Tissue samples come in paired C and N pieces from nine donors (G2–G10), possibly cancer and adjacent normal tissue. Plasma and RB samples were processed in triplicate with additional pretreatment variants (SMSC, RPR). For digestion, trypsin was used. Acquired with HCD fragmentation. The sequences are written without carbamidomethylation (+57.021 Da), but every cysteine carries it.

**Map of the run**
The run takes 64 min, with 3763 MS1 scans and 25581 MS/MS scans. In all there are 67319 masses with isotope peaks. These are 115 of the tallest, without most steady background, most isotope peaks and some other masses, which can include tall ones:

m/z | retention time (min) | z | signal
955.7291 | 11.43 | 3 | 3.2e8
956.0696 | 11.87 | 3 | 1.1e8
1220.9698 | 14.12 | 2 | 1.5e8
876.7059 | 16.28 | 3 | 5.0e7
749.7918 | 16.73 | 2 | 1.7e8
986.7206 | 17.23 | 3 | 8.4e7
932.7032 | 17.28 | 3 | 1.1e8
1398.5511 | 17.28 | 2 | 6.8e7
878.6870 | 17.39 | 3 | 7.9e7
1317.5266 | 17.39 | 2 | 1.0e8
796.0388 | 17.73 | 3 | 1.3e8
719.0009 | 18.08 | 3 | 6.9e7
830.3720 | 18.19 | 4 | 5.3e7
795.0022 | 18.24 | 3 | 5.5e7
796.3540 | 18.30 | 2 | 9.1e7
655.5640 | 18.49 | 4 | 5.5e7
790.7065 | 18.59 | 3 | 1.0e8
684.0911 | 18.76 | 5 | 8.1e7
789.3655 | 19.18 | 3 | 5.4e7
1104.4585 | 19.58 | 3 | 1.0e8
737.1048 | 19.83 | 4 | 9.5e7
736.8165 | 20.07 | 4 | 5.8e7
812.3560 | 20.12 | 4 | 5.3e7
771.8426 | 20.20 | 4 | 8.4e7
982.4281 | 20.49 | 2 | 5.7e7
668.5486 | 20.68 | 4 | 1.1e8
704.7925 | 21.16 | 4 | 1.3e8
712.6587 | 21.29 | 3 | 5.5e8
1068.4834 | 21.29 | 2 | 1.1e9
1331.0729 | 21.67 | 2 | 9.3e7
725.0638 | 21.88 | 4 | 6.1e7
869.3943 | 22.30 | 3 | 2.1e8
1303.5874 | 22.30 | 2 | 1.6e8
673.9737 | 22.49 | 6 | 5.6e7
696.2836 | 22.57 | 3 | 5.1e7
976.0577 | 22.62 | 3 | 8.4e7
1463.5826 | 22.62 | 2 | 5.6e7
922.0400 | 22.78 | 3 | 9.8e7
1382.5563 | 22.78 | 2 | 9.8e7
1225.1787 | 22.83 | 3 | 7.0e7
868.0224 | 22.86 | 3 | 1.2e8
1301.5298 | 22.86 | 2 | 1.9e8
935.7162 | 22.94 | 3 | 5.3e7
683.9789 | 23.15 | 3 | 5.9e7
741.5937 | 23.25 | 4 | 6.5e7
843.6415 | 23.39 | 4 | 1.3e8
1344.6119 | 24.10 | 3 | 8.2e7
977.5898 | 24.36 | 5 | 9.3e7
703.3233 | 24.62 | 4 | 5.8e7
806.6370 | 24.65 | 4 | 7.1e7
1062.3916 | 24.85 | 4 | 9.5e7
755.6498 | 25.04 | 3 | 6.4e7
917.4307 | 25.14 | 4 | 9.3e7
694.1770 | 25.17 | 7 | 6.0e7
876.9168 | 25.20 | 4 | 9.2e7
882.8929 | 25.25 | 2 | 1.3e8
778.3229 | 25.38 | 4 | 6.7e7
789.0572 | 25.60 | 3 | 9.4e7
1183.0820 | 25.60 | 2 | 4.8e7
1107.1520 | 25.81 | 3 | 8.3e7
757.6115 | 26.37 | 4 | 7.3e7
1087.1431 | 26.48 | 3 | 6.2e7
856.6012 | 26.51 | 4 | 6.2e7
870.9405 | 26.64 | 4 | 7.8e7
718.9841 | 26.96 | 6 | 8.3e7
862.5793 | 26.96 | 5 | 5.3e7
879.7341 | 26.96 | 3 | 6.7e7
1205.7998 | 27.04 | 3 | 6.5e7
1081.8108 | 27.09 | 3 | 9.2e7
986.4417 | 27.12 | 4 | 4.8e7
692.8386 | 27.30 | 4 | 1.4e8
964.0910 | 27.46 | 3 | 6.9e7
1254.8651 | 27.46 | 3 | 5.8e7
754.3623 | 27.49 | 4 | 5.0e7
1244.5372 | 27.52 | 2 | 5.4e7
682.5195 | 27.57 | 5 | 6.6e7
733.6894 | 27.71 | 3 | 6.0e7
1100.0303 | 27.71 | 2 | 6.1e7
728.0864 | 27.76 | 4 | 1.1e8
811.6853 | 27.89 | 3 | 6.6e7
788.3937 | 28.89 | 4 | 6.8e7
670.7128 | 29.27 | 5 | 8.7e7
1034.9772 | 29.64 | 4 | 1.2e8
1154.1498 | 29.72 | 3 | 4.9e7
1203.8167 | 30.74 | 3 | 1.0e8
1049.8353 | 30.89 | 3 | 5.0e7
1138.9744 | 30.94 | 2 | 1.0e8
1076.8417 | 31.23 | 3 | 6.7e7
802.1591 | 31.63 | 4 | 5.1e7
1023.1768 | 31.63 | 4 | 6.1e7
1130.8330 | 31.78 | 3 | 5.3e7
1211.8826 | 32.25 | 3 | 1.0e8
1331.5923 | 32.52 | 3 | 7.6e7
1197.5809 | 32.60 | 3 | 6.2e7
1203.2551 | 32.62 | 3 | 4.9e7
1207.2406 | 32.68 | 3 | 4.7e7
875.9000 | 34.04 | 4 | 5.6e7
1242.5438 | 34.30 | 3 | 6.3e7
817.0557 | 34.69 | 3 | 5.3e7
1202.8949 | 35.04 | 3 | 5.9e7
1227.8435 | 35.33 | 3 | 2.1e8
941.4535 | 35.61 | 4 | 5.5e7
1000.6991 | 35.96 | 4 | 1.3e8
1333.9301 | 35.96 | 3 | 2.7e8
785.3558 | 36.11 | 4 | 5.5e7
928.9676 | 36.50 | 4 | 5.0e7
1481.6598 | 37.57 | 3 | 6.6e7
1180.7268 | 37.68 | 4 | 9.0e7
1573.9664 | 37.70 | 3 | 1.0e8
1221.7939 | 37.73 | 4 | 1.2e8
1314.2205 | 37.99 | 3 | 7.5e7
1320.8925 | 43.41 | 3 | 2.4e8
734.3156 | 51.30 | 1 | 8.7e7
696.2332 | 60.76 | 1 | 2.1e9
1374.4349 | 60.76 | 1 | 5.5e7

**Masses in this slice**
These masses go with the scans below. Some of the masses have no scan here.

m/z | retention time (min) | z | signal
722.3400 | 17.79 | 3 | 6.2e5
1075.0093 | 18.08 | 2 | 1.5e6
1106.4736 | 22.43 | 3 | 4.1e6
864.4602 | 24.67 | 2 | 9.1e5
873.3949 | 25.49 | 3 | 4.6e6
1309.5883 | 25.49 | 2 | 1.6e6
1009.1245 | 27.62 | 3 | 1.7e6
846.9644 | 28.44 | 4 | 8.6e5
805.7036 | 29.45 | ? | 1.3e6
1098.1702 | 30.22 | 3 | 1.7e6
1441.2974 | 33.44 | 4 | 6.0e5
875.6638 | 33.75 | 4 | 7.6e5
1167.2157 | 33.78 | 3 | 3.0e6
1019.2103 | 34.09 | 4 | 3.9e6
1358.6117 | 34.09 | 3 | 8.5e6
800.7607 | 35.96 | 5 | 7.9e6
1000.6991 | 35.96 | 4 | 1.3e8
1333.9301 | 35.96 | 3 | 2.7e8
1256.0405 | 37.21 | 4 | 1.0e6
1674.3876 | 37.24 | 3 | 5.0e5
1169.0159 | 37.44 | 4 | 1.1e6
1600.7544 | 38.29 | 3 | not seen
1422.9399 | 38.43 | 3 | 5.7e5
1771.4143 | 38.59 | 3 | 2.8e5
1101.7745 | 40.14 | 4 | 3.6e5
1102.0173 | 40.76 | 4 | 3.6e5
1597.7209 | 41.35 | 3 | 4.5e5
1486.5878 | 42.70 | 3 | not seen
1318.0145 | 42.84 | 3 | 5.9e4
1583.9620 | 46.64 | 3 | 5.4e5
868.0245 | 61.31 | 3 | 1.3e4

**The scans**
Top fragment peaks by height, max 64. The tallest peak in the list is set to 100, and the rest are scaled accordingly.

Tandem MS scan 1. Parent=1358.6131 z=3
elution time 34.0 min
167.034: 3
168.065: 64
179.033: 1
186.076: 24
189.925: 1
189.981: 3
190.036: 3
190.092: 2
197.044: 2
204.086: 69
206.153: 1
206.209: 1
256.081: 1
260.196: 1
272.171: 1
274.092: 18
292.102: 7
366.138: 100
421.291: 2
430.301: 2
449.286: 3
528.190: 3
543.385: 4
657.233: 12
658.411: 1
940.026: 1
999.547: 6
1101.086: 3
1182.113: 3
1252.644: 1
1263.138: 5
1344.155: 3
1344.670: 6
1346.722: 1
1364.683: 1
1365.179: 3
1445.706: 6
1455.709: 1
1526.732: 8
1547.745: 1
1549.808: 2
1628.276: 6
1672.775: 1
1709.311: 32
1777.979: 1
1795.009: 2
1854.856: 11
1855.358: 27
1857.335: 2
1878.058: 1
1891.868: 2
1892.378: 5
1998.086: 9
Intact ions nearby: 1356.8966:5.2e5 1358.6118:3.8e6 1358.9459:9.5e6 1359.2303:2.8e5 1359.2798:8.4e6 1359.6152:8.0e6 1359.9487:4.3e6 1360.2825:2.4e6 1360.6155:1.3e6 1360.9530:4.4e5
Call: VVLHPN(HexNAc5Hex6NeuAc1)YSQVDIGLIK, probability 0.90
Peaks accounted for:
260.196	y2+
430.301	y4+
543.385	y5+
658.411	y6+
1346.722	y12+
449.286	b4+
421.291	a4+
168.065	oxonium HexNAc-2H2O
186.076	oxonium HexNAc-H2O
204.086	oxonium HexNAc
274.092	oxonium NeuAc-H2O
292.102	oxonium NeuAc
366.138	oxonium HexHexNAc
528.190	oxonium Hex2HexNAc
657.233	oxonium HexHexNAcNeuAc
999.547	Y1++
1101.086	Y2++
1182.113	Y3++
1263.138	Y4++
1344.155	Y5++
1795.009	Y0+
1998.086	Y1+

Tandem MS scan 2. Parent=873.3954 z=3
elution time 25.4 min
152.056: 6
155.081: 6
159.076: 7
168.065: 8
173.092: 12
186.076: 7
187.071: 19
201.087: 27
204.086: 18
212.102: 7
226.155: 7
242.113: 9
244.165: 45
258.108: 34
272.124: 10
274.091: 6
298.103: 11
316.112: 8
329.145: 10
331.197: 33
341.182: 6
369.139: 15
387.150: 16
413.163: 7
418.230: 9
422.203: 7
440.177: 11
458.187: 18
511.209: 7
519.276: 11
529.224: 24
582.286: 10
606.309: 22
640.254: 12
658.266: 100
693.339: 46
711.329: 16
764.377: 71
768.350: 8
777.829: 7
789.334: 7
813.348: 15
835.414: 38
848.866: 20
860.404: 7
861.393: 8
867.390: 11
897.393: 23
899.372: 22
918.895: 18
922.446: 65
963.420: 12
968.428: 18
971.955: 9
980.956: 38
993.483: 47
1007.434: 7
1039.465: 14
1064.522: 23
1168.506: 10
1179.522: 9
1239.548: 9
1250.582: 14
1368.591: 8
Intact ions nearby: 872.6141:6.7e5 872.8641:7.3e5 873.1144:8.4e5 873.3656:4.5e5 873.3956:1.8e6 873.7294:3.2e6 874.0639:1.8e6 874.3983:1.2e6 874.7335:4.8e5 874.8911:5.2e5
Call: AEGEAAEPGSPTAAEGEAASAASSTSSPK, probability 0.99
Peaks accounted for:
244.165	y2+
331.197	y3+
418.230	y4+
519.276	y5+
606.309	y6+
693.339	y7+
764.377	y8+
835.414	y9+
922.446	y10+
993.483	y11+
1064.522	y12+
1250.582	y14+
860.404	y19++
980.956	y22++
201.087	b2+
258.108	b3+
387.150	b4+
458.187	b5+
529.224	b6+
658.266	b7+
899.372	b10+
1168.506	b13+
1239.548	b14+
1368.591	b15+
226.155	y2-H2O+
971.955	y22-H2O++
369.139	b4-H2O+
440.177	b5-H2O+
511.209	b6-H2O+
640.254	b7-H2O+
173.092	a2+
867.390	prec-H2O+++
155.081	internal-PG
159.076	internal-AS
187.071	internal-EG
242.113	internal-PGS
272.124	internal-EAA
298.103	internal-EGE-H2O
316.112	internal-EGE
329.145	internal-GEAA
341.182	internal-PTAA

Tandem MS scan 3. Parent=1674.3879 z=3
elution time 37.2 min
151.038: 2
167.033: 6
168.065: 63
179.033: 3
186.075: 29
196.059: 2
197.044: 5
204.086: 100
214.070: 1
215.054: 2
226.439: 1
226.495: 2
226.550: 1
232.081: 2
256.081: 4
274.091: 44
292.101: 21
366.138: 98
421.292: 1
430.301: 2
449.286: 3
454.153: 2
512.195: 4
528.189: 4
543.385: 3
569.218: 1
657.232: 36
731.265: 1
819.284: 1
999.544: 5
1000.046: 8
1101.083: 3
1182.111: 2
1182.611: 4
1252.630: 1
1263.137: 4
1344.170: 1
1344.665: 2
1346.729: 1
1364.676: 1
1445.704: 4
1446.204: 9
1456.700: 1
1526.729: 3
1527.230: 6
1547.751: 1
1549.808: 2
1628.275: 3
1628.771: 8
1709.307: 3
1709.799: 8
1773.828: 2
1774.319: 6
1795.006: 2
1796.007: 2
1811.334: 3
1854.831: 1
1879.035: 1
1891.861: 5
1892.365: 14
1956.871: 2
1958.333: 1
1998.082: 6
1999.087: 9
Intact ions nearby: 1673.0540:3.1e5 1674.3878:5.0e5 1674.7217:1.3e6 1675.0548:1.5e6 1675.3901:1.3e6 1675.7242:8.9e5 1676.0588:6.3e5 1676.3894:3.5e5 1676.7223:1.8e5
Call: VVLHPNYSQVDIGLIK with an N-glycan of about 3226 Da, composition not settled, probability 0.90
Peaks accounted for:
430.301	y4+
543.385	y5+
1346.729	y12+
449.286	b4+
1252.630	b11+
421.292	a4+
168.065	oxonium HexNAc-2H2O
186.075	oxonium HexNAc-H2O
204.086	oxonium HexNAc
274.091	oxonium NeuAc-H2O
292.101	oxonium NeuAc
366.138	oxonium HexHexNAc
528.189	oxonium Hex2HexNAc
657.232	oxonium HexHexNAcNeuAc
999.544	Y1++
1101.083	Y2++
1182.111	Y3++
1263.137	Y4++
1344.170	Y5++
1795.006	Y0+
1998.082	Y1+
1000.046	Y1++ isotope
1182.611	Y3++ isotope
1344.665	Y5++ isotope
1796.007	Y0+ isotope
1999.087	Y1+ isotope

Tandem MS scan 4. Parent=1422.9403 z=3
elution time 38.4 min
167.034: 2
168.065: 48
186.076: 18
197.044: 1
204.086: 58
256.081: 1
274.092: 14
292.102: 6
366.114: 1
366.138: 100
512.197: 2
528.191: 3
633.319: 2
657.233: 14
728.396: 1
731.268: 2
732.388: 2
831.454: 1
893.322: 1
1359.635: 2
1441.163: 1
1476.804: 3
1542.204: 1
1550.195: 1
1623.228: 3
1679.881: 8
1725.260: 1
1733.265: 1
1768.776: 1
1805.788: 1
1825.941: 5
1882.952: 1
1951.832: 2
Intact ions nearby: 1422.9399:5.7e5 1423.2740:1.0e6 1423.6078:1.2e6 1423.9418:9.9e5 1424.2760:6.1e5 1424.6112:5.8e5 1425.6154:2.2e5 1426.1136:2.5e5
Call: VAN(HexNAc6Hex7Fuc1NeuAc1)LTFVVNSLDGK, probability 0.90
Peaks accounted for:
633.319	y6+
732.388	y7+
831.454	y8+
728.396	b7-NH3+
168.065	oxonium HexNAc-2H2O
186.076	oxonium HexNAc-H2O
204.086	oxonium HexNAc
274.092	oxonium NeuAc-H2O
292.102	oxonium NeuAc
366.138	oxonium HexHexNAc
512.197	oxonium HexHexNAcFuc
528.191	oxonium Hex2HexNAc
657.233	oxonium HexHexNAcNeuAc
1476.804	Y0+
1679.881	Y1+
1825.941	Y1+Fuc+
1882.952	Y2+

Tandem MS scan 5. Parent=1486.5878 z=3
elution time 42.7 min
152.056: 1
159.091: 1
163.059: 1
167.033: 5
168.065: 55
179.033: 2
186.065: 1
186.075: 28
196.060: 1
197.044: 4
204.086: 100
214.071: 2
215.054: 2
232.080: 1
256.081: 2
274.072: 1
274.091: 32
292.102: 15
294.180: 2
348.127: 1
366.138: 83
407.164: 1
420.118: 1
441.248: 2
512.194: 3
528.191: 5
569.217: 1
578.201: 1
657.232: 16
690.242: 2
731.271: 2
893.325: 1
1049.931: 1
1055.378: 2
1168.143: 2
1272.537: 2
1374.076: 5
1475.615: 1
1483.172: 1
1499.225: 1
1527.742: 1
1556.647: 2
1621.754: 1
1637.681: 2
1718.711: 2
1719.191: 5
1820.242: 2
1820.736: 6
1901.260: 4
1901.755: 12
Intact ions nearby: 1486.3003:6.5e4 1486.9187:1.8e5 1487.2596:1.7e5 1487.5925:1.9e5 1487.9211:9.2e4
Call: unassigned

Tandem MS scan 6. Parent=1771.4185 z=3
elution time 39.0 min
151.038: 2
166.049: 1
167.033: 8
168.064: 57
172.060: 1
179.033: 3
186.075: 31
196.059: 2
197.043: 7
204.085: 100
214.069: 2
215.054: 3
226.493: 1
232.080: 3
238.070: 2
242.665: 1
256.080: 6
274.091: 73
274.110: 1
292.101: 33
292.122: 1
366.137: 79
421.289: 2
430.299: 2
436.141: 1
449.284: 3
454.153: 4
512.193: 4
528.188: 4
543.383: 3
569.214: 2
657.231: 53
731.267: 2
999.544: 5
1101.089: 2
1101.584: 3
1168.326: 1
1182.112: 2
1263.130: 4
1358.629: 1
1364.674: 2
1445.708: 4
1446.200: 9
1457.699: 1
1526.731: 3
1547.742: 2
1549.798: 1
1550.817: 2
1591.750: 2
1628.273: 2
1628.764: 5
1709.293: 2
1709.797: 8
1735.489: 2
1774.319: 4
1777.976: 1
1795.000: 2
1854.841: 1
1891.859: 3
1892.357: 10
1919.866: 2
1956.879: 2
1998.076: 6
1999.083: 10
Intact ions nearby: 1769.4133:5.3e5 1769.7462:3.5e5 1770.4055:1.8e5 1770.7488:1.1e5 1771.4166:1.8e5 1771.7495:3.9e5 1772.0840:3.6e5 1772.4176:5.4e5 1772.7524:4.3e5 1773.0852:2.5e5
Call: VVLHPNYSQVDIGLIK plus an N-glycan near 3517 Da; its composition is open, probability 0.90
Peaks accounted for:
430.299	y4+
543.383	y5+
449.284	b4+
421.289	a4+
168.064	oxonium HexNAc-2H2O
186.075	oxonium HexNAc-H2O
204.085	oxonium HexNAc
274.091	oxonium NeuAc-H2O
292.101	oxonium NeuAc
366.137	oxonium HexHexNAc
528.188	oxonium Hex2HexNAc
657.231	oxonium HexHexNAcNeuAc
999.544	Y1++
1101.089	Y2++
1182.112	Y3++
1263.130	Y4++
1795.000	Y0+
1998.076	Y1+
1101.584	Y2++ isotope
1999.083	Y1+ isotope

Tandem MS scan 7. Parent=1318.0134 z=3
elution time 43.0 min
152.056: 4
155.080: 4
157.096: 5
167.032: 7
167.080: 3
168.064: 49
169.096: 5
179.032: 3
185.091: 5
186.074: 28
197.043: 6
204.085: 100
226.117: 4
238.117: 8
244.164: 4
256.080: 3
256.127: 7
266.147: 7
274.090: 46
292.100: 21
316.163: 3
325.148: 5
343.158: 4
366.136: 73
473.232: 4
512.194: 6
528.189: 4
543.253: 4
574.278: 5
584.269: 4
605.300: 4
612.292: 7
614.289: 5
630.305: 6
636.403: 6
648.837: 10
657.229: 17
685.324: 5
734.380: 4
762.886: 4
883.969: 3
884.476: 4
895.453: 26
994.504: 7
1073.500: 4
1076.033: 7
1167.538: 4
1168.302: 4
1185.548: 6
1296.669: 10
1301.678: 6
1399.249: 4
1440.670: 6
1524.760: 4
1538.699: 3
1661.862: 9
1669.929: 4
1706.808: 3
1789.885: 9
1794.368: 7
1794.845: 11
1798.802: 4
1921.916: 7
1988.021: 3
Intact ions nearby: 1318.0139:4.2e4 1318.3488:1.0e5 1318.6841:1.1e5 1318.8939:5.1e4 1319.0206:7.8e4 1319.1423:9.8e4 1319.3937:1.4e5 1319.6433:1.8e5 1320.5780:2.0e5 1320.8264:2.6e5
Call: SPASSSLPAFLPTTHSPPGPQQPPASLPGLTAQPLLS(ph)PK, probability 0.55
Peaks accounted for:
244.164	y2+
734.380	y6+
1301.678	y12+
883.969	y17++
1661.862	y32++
185.091	b2+
256.127	b3+
343.158	b4+
630.305	b7+
636.403	y6-H3PO4+
167.080	b2-H2O+
238.117	b3-H2O+
325.148	b4-H2O+
612.292	b7-H2O+
157.096	a2+
884.476	y17++ isotope

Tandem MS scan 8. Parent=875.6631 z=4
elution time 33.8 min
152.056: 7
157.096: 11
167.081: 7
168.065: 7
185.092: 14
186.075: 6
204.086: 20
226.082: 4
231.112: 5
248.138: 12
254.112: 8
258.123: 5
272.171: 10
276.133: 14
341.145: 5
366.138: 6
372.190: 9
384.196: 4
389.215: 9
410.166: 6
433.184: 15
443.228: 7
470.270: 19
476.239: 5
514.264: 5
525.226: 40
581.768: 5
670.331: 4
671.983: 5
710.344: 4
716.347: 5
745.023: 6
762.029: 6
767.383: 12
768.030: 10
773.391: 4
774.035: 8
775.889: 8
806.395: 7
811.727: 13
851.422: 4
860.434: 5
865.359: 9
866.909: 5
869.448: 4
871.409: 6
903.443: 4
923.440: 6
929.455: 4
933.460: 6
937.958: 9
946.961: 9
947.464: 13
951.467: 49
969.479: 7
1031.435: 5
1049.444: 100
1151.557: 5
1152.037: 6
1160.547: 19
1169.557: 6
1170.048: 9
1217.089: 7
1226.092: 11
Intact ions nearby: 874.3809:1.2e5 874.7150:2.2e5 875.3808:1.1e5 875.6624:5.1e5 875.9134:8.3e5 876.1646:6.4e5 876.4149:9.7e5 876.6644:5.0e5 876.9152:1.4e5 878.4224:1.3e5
Call: QFIAAQNLGPASGHGTPASSPSSSSLPSPMS(ph)PTPR, probability 0.85
Peaks accounted for:
272.171	y2+
470.270	y4+
865.359	y7+
433.184	y7++
1049.444	y9+
525.226	y9++
581.768	y10++
276.133	b2+
389.215	b3+
773.391	b7+
775.889	b16++
903.443	b19++
946.961	b20++
1169.557	b25++
1226.092	b26++
670.331	y6-H3PO4+
767.383	y7-H3PO4+
384.196	y7-H3PO4++
951.467	y9-H3PO4+
1031.435	y9-H2O+
476.239	y9-H3PO4++
258.123	b2-H2O+
372.190	b3-NH3+
443.228	b4-NH3+
514.264	b5-NH3+
869.448	b8-NH3+
851.422	b18-NH3++
937.958	b20-H2O++
1160.547	b25-H2O++
1217.089	b26-H2O++
248.138	a2+
871.409	prec-NH3++++
157.096	internal-SP-CO
167.081	internal-SP-H2O
185.092	internal-SP
947.464	b20++ isotope
1170.048	b25++ isotope

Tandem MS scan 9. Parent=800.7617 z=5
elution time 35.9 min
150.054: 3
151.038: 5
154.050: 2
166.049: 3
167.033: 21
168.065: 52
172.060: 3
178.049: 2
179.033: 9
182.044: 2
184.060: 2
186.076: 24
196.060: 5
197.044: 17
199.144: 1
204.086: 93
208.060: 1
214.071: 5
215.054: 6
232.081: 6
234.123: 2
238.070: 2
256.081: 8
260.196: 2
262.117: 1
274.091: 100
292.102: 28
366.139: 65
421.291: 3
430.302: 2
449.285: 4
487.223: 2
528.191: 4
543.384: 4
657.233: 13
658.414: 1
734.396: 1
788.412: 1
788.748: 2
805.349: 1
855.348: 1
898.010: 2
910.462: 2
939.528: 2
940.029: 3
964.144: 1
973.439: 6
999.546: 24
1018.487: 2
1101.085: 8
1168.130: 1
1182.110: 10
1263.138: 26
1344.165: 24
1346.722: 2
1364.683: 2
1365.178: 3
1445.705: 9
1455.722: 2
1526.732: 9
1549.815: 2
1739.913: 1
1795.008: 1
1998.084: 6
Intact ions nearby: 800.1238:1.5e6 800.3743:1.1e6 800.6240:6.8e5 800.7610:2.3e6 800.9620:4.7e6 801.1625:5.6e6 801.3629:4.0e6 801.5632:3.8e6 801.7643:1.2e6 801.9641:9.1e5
Call: VVLHPN(HexNAc4Hex5NeuAc2)YSQVDIGLIK, probability 0.90
Peaks accounted for:
260.196	y2+
430.302	y4+
543.384	y5+
658.414	y6+
1346.722	y12+
199.144	b2+
449.285	b4+
910.462	b8+
421.291	a4+
168.065	oxonium HexNAc-2H2O
186.076	oxonium HexNAc-H2O
204.086	oxonium HexNAc
274.091	oxonium NeuAc-H2O
292.102	oxonium NeuAc
366.139	oxonium HexHexNAc
528.191	oxonium Hex2HexNAc
657.233	oxonium HexHexNAcNeuAc
734.396	Y2+++
788.412	Y3+++
898.010	Y0++
999.546	Y1++
1101.085	Y2++
1182.110	Y3++
1263.138	Y4++
1344.165	Y5++
1795.008	Y0+
1998.084	Y1+
788.748	Y3+++ isotope

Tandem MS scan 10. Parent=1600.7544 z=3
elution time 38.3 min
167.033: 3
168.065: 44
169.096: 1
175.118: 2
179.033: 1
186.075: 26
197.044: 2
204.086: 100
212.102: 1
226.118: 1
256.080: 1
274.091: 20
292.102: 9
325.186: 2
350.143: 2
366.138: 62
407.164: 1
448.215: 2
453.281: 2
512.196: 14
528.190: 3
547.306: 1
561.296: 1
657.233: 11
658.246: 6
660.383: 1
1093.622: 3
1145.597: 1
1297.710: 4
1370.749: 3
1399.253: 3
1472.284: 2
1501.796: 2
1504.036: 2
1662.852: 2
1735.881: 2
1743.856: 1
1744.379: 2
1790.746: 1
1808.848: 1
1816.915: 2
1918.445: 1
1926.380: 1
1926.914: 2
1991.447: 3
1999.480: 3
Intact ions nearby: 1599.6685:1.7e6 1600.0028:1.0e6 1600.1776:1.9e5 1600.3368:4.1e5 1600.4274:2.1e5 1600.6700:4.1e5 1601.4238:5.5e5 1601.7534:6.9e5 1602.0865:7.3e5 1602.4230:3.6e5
Call: unknown

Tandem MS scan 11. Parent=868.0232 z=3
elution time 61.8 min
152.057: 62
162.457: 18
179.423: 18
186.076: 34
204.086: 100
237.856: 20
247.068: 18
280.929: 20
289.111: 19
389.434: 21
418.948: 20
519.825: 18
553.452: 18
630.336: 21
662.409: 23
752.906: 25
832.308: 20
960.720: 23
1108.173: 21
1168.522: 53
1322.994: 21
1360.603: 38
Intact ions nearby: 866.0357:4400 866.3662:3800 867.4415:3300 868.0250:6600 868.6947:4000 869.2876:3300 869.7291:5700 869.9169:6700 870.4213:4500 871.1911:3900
Call: unassigned

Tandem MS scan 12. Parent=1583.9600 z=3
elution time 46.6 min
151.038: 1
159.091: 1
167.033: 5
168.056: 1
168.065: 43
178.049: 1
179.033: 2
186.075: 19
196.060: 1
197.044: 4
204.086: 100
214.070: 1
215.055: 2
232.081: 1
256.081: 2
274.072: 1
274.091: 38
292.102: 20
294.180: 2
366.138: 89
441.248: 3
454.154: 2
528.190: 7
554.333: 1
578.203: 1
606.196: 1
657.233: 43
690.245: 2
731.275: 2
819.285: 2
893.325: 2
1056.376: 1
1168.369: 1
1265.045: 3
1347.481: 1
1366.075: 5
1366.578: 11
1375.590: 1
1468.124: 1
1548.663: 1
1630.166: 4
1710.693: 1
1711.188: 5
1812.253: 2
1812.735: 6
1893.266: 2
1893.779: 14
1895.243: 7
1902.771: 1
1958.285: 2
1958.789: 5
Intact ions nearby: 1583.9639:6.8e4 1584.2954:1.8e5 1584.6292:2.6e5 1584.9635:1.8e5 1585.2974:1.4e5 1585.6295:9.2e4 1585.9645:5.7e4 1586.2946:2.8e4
Call: unknown

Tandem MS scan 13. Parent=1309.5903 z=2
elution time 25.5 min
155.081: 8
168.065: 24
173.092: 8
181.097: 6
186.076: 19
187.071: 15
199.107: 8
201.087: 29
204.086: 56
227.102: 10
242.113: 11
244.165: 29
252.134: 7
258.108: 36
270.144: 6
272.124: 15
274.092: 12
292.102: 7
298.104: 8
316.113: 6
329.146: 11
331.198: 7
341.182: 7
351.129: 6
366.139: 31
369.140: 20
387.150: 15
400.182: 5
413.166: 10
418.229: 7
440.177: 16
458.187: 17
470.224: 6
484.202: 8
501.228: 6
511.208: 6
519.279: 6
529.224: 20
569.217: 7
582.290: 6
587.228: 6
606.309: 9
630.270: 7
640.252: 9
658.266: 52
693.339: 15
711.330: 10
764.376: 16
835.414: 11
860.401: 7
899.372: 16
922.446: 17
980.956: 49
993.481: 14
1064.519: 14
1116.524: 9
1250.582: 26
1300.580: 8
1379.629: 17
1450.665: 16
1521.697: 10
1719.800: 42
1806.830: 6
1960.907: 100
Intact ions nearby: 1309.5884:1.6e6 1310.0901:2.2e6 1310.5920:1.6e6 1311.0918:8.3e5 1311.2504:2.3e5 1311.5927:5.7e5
The same neutral mass as scan 2, at another charge and at about the same time. The peaks in common include that scan's y8+, y9+, y10+, y11+, y12+, y14+, y19++ and y22++.
Call: AEGEAAEPGSPTAAEGEAASAASSTSSPK, probability 0.99
Peaks accounted for:
244.165	y2+
331.198	y3+
418.229	y4+
519.279	y5+
606.309	y6+
693.339	y7+
764.376	y8+
835.414	y9+
922.446	y10+
993.481	y11+
1064.519	y12+
1250.582	y14+
1379.629	y15+
1450.665	y16+
1521.697	y17+
1719.800	y19+
860.401	y19++
1806.830	y20+
1960.907	y22+
980.956	y22++
1116.524	y25++
201.087	b2+
258.108	b3+
387.150	b4+
458.187	b5+
529.224	b6+
658.266	b7+
899.372	b10+
369.140	b4-H2O+
440.177	b5-H2O+
511.208	b6-H2O+
640.252	b7-H2O+
173.092	a2+
501.228	a6+
630.270	a7+
1300.580	prec-H2O++
155.081	internal-PG
181.097	internal-PT-H2O
187.071	internal-EG
199.107	internal-PT
227.102	internal-EP
242.113	internal-PGS
252.134	internal-PTA-H2O
270.144	internal-PTA
272.124	internal-EAA
298.104	internal-EGE-H2O
316.113	internal-EGE
329.146	internal-GEAA
341.182	internal-PTAA
470.224	internal-PTAAE

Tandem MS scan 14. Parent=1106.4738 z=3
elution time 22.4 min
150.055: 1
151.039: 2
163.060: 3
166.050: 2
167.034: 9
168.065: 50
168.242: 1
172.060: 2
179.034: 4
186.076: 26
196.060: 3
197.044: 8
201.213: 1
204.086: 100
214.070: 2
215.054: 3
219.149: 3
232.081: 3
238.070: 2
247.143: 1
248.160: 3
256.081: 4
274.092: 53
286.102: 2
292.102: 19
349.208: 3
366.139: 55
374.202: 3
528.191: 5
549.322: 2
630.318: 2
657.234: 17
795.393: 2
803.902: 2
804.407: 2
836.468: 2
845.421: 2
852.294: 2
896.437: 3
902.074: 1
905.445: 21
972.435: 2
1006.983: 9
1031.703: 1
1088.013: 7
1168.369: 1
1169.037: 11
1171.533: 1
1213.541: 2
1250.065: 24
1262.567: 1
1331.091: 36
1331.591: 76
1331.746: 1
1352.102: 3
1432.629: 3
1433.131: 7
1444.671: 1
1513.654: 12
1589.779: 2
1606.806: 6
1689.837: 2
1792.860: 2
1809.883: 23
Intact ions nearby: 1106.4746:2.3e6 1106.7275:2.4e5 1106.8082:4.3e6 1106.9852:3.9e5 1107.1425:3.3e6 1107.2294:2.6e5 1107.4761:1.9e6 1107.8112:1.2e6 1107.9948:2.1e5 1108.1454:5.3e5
Call: FVEGSHN(HexNAc3Hex5NeuAc1)STVSLTTK, probability 0.90
Peaks accounted for:
248.160	y2+
349.208	y3+
549.322	y5+
836.468	y8+
247.143	b2+
219.149	a2+
168.065	oxonium HexNAc-2H2O
186.076	oxonium HexNAc-H2O
204.086	oxonium HexNAc
274.092	oxonium NeuAc-H2O
292.102	oxonium NeuAc
366.139	oxonium HexHexNAc
528.191	oxonium Hex2HexNAc
657.234	oxonium HexHexNAcNeuAc
803.902	Y0++
905.445	Y1++
1006.983	Y2++
1088.013	Y3++
1169.037	Y4++
1250.065	Y5++
1606.806	Y0+
1809.883	Y1+
804.407	Y0++ isotope

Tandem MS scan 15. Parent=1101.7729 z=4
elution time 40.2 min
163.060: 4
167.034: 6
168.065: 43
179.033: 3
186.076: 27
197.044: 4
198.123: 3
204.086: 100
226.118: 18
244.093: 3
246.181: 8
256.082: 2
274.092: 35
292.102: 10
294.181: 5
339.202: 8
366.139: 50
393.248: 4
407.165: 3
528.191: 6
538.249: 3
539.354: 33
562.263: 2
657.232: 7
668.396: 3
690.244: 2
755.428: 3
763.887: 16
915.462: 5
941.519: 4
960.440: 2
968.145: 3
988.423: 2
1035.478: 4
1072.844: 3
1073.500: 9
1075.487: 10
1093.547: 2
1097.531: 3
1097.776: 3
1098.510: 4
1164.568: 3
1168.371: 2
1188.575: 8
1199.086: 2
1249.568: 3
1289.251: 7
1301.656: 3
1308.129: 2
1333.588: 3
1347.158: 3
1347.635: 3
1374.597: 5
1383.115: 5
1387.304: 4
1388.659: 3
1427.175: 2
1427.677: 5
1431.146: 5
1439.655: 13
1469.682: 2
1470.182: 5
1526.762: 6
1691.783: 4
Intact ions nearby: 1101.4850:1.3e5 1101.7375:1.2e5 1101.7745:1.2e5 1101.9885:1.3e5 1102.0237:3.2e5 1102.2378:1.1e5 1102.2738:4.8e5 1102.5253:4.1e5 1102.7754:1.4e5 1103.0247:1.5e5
Call: QDMGEEAEEEPQKVNGEVSHVDIDVLPQIICCSEPPVVK, probability 0.90
Peaks accounted for:
246.181	y2+
539.354	y5+
668.396	y6+
755.428	y7+
915.462	y8+
1075.487	y9+
538.249	y9++
1188.575	y10+
1301.656	y11+
1526.762	y13+
763.887	y13++
244.093	b2+
690.244	b6+
1333.588	b24++
1383.115	b25++
1439.655	b26++
1072.844	b29+++
1289.251	b34+++
1374.597	b25-NH3++
1431.146	b26-NH3++
294.181	internal-PPV
339.202	internal-LPQ
393.248	internal-PPVV

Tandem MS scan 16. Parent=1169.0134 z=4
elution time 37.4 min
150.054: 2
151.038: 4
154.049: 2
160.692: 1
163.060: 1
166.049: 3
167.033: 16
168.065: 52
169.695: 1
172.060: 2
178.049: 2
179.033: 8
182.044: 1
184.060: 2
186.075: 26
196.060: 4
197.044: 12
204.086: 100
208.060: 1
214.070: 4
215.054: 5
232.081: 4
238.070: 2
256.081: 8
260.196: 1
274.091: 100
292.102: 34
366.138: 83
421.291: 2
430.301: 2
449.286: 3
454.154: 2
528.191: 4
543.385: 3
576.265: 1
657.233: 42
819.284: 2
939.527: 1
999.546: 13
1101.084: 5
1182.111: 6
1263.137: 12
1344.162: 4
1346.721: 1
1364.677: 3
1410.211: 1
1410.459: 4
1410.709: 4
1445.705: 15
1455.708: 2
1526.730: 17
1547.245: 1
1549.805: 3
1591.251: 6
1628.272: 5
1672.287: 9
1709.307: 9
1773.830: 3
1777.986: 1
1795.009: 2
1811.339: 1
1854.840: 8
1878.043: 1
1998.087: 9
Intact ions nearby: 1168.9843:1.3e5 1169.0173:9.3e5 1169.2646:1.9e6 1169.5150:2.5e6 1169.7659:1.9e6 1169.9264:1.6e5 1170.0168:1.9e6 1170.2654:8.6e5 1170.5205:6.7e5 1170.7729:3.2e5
Call: VVLHPNYSQVDIGLIK with an N-glycan of about 2878 Da, composition not settled, probability 0.90
Peaks accounted for:
260.196	y2+
430.301	y4+
543.385	y5+
1346.721	y12+
449.286	b4+
421.291	a4+
168.065	oxonium HexNAc-2H2O
186.075	oxonium HexNAc-H2O
204.086	oxonium HexNAc
274.091	oxonium NeuAc-H2O
292.102	oxonium NeuAc
366.138	oxonium HexHexNAc
528.191	oxonium Hex2HexNAc
657.233	oxonium HexHexNAcNeuAc
999.546	Y1++
1101.084	Y2++
1182.111	Y3++
1263.137	Y4++
1344.162	Y5++
1795.009	Y0+
1998.087	Y1+

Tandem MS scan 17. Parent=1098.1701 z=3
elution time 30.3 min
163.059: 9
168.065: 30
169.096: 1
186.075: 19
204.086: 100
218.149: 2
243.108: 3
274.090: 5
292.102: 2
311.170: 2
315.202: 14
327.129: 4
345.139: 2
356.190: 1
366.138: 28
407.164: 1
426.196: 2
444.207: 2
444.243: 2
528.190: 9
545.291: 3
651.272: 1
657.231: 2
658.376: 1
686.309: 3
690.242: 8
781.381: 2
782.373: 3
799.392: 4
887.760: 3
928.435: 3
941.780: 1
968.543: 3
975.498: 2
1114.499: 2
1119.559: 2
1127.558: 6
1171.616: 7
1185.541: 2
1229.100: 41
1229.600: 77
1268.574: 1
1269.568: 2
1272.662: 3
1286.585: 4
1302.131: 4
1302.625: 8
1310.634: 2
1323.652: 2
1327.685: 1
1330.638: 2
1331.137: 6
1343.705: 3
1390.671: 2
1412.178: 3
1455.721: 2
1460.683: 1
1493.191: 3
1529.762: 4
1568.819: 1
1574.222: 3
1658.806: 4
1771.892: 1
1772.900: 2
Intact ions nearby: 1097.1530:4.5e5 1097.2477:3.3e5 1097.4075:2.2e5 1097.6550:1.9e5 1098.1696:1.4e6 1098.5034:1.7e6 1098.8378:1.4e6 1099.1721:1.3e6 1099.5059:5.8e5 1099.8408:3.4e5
Call: ADGTVNQIEGEATPVNLTEPAK plus an N-glycan near 1038 Da; its composition is open, probability 0.90
Peaks accounted for:
218.149	y2+
315.202	y3+
444.243	y4+
545.291	y5+
658.376	y6+
968.543	y9+
1455.721	y14+
1568.819	y15+
345.139	b4+
444.207	b5+
686.309	b7+
799.392	b8+
928.435	b9+
1114.499	b11+
1185.541	b12+
1286.585	b13+
327.129	b4-H2O+
426.196	b5-H2O+
781.381	b8-H2O+
782.373	b8-NH3+
1268.574	b13-H2O+
1269.568	b13-NH3+
168.065	oxonium HexNAc-2H2O
186.075	oxonium HexNAc-H2O
204.086	oxonium HexNAc
366.138	oxonium HexHexNAc
528.190	oxonium Hex2HexNAc
1127.558	Y0++
1229.100	Y1++
1302.131	Y1+Fuc++
1330.638	Y2++
169.096	internal-PA
243.108	internal-NQ
311.170	internal-PVN
356.190	internal-NQI
1229.600	Y1++ isotope
1302.625	Y1+Fuc++ isotope
1331.137	Y2++ isotope

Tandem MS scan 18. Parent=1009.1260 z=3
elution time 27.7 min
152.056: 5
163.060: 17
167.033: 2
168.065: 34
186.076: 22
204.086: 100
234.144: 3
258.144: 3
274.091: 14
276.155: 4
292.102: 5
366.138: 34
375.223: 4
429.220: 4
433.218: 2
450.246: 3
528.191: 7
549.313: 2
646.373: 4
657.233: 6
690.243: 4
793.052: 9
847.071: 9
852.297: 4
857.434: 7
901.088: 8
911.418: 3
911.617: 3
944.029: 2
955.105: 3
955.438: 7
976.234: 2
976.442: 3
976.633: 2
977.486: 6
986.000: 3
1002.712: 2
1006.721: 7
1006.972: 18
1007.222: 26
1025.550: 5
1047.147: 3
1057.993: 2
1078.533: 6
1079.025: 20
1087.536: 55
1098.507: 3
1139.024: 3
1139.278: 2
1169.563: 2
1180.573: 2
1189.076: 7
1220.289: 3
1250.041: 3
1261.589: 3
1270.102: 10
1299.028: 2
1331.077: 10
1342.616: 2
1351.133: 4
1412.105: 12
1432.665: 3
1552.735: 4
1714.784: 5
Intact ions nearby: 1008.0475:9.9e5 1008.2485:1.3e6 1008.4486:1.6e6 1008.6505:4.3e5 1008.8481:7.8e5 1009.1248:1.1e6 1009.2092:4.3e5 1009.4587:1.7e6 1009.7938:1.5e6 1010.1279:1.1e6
Call: QAIHVGNQTFNDGTIVEK with an N-glycan of about 1054 Da, composition not settled, probability 0.90
Peaks accounted for:
276.155	y2+
375.223	y3+
646.373	y6+
450.246	b4+
549.313	b5+
258.144	y2-H2O+
857.434	y8-H2O+
429.220	y8-H2O++
433.218	b4-NH3+
1078.533	b10-H2O+
168.065	oxonium HexNAc-2H2O
186.076	oxonium HexNAc-H2O
204.086	oxonium HexNAc
366.138	oxonium HexHexNAc
528.191	oxonium Hex2HexNAc
793.052	Y2+++
847.071	Y3+++
901.088	Y4+++
955.105	Y5+++
986.000	Y0++
1087.536	Y1++
1189.076	Y2++
1270.102	Y3++
1351.133	Y4++
955.438	Y5+++ isotope

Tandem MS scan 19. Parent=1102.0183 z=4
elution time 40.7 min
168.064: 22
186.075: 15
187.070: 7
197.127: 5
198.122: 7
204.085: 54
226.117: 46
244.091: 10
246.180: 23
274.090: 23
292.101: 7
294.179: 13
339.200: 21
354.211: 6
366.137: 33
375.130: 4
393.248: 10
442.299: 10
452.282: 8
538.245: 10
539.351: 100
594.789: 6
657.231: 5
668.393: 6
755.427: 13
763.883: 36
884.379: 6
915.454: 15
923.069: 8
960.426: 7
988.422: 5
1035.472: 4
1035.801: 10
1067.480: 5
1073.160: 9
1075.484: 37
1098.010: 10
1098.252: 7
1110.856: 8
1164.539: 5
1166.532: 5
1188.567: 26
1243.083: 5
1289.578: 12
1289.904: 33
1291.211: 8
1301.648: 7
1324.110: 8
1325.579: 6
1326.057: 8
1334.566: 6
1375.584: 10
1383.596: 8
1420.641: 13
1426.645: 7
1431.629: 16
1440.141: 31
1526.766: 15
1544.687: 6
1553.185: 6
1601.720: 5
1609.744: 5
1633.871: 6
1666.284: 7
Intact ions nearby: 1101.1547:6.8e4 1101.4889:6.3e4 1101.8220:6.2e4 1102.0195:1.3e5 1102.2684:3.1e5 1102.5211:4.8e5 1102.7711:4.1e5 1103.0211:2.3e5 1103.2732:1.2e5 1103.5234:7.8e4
Relative to scan 15, the neutral mass is about 0.98 Da heavier. The peaks in common include that scan's y7+, y8+, y9+, y9++, y10+, y11+, y13+ and y13++. Moved by the same mass, divided by the ion's charge: scan 15's b25++ to 1383.596, b26++ to 1440.141, b29+++ to 1073.160.
Call: QDMGEEAEEEPQKVN(deam)GEVSHVDIDVLPQIICCSEPPVVK, probability 0.85
Peaks accounted for:
246.180	y2+
442.299	y4+
539.351	y5+
668.393	y6+
755.427	y7+
915.454	y8+
1075.484	y9+
538.245	y9++
1188.567	y10+
594.789	y10++
1301.648	y11+
1526.766	y13+
763.883	y13++
244.091	b2+
375.130	b3+
1383.596	b25++
1440.141	b26++
960.426	b26+++
1035.472	b28+++
1073.160	b29+++
1110.856	b30+++
1431.629	b26-NH3++
187.070	internal-GE
197.127	internal-PV
198.122	internal-PQ-CO
226.117	internal-PQ
294.179	internal-PPV
339.200	internal-LPQ
354.211	internal-PQK
393.248	internal-PPVV
452.282	internal-LPQI
1035.801	b28+++ isotope

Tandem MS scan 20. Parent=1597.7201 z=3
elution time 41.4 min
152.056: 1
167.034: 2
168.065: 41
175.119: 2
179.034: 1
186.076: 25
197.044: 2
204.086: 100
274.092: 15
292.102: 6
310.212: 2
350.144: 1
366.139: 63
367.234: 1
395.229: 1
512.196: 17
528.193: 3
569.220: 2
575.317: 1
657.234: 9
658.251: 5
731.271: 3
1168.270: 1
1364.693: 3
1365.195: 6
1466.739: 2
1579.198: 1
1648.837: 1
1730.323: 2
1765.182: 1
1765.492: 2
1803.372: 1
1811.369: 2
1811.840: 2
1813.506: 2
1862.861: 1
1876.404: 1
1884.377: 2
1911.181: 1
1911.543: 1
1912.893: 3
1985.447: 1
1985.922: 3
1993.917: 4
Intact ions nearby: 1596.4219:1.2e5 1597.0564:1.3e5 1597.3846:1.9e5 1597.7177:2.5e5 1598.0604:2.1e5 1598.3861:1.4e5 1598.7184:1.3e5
Call: not identified

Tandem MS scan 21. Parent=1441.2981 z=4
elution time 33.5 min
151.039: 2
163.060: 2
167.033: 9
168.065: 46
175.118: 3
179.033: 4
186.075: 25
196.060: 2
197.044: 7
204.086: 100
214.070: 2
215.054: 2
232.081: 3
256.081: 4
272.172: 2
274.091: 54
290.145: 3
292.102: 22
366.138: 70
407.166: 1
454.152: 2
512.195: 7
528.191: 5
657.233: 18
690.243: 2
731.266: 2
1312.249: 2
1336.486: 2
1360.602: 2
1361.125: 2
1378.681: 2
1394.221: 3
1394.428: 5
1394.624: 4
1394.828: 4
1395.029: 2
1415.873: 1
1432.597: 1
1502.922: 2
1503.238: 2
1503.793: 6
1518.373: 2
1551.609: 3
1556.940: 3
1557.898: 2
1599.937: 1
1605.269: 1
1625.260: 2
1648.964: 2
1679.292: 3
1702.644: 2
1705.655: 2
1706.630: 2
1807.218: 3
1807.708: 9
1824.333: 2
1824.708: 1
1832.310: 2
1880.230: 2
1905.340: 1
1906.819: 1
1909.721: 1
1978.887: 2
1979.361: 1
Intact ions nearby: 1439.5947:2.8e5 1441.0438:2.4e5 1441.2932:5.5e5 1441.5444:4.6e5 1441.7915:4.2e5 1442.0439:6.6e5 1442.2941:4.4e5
Call: no confident match

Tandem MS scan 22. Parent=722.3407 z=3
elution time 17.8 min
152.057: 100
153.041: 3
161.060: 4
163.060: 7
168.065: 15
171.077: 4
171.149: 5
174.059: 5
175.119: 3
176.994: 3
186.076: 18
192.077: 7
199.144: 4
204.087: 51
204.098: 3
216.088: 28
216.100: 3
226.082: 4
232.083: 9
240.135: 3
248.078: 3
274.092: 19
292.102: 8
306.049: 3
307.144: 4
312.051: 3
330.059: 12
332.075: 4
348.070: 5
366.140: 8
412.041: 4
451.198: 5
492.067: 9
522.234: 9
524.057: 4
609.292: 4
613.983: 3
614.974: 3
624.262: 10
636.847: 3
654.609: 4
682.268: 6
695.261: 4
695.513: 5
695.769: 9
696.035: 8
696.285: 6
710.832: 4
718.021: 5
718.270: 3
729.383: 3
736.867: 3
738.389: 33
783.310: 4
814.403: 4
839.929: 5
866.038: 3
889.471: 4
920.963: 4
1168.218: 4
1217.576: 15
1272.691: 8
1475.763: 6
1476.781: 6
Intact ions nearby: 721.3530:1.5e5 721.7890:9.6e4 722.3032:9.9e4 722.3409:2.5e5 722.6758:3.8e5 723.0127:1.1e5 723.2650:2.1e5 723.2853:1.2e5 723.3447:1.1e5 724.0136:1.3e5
Call: not identified

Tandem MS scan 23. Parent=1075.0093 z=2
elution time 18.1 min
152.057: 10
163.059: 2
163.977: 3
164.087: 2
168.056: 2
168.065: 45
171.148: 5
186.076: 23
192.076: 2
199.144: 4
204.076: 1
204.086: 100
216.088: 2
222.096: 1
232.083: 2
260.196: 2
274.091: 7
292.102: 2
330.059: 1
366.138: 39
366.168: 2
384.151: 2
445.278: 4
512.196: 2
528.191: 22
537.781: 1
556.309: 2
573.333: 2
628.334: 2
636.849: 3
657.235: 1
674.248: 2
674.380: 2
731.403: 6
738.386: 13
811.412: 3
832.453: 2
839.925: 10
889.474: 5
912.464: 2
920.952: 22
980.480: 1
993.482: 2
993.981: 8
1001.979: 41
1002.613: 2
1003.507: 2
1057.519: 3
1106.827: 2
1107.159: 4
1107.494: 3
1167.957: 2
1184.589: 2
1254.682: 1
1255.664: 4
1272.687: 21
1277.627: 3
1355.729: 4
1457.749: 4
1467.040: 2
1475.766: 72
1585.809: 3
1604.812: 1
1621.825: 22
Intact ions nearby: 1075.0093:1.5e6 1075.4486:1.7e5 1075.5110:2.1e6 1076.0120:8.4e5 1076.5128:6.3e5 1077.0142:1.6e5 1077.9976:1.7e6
Call: VVANGTGTQGQLK, glycosylated (about 876 Da of glycan, composition uncertain), probability 0.90
Peaks accounted for:
260.196	y2+
445.278	y4+
573.333	y5+
674.380	y6+
731.403	y7+
832.453	y8+
889.474	y9+
1003.507	y10+
537.781	y11++
199.144	b2+
556.309	y5-NH3+
1057.519	y11-NH3+
171.148	a2+
168.065	oxonium HexNAc-2H2O
186.076	oxonium HexNAc-H2O
204.086	oxonium HexNAc
366.138	oxonium HexHexNAc
512.196	oxonium HexHexNAcFuc
528.191	oxonium Hex2HexNAc
636.849	Y0++
738.386	Y1++
811.412	Y1+Fuc++
839.925	Y2++
920.952	Y3++
1001.979	Y4++
1272.687	Y0+
1475.766	Y1+
1621.825	Y1+Fuc+

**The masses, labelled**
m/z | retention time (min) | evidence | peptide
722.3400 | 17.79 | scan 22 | no label
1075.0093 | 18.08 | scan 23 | VVANGTGTQGQLK plus an N-glycan near 876 Da; its composition is open
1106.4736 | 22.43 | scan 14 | FVEGSHN(HexNAc3Hex5NeuAc1)STVSLTTK
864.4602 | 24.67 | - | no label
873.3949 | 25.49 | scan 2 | AEGEAAEPGSPTAAEGEAASAASSTSSPK
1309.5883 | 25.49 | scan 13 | AEGEAAEPGSPTAAEGEAASAASSTSSPK
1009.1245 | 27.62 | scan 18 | QAIHVGNQTFNDGTIVEK, glycosylated (about 1054 Da of glycan, composition uncertain)
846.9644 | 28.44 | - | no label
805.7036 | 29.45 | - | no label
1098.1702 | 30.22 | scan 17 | ADGTVNQIEGEATPVNLTEPAK carrying about 1038 Da of N-glycan of unsettled composition
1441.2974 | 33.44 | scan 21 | no label
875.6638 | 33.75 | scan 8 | QFIAAQNLGPASGHGTPASSPSSSSLPSPMS(ph)PTPR
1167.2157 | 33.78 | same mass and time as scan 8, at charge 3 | QFIAAQNLGPASGHGTPASSPSSSSLPSPMS(ph)PTPR
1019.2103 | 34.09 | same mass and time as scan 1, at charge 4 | VVLHPN(HexNAc5Hex6NeuAc1)YSQVDIGLIK
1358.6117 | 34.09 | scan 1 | VVLHPN(HexNAc5Hex6NeuAc1)YSQVDIGLIK
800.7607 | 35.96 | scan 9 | VVLHPN(HexNAc4Hex5NeuAc2)YSQVDIGLIK
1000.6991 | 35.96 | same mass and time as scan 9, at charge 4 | VVLHPN(HexNAc4Hex5NeuAc2)YSQVDIGLIK
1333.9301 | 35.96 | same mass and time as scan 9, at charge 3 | VVLHPN(HexNAc4Hex5NeuAc2)YSQVDIGLIK
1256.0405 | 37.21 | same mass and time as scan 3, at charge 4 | VVLHPNYSQVDIGLIK carrying about 3226 Da of N-glycan of unsettled composition
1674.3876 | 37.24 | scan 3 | VVLHPNYSQVDIGLIK with an N-glycan of about 3226 Da, composition not settled
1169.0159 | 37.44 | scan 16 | VVLHPNYSQVDIGLIK, glycosylated (about 2878 Da of glycan, composition uncertain)
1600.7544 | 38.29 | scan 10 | no label
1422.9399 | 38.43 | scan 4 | VAN(HexNAc6Hex7Fuc1NeuAc1)LTFVVNSLDGK
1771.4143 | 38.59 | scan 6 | VVLHPNYSQVDIGLIK carrying about 3517 Da of N-glycan of unsettled composition
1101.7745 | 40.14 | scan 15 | QDMGEEAEEEPQKVNGEVSHVDIDVLPQIICCSEPPVVK
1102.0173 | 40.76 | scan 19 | QDMGEEAEEEPQKVN(deam)GEVSHVDIDVLPQIICCSEPPVVK
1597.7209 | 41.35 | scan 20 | no label
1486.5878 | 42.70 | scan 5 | no label
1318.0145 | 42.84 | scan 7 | SPASSSLPAFLPTTHSPPGPQQPPASLPGLTAQPLLS(ph)PK (uncertain)
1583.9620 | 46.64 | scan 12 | no label
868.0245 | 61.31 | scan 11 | no label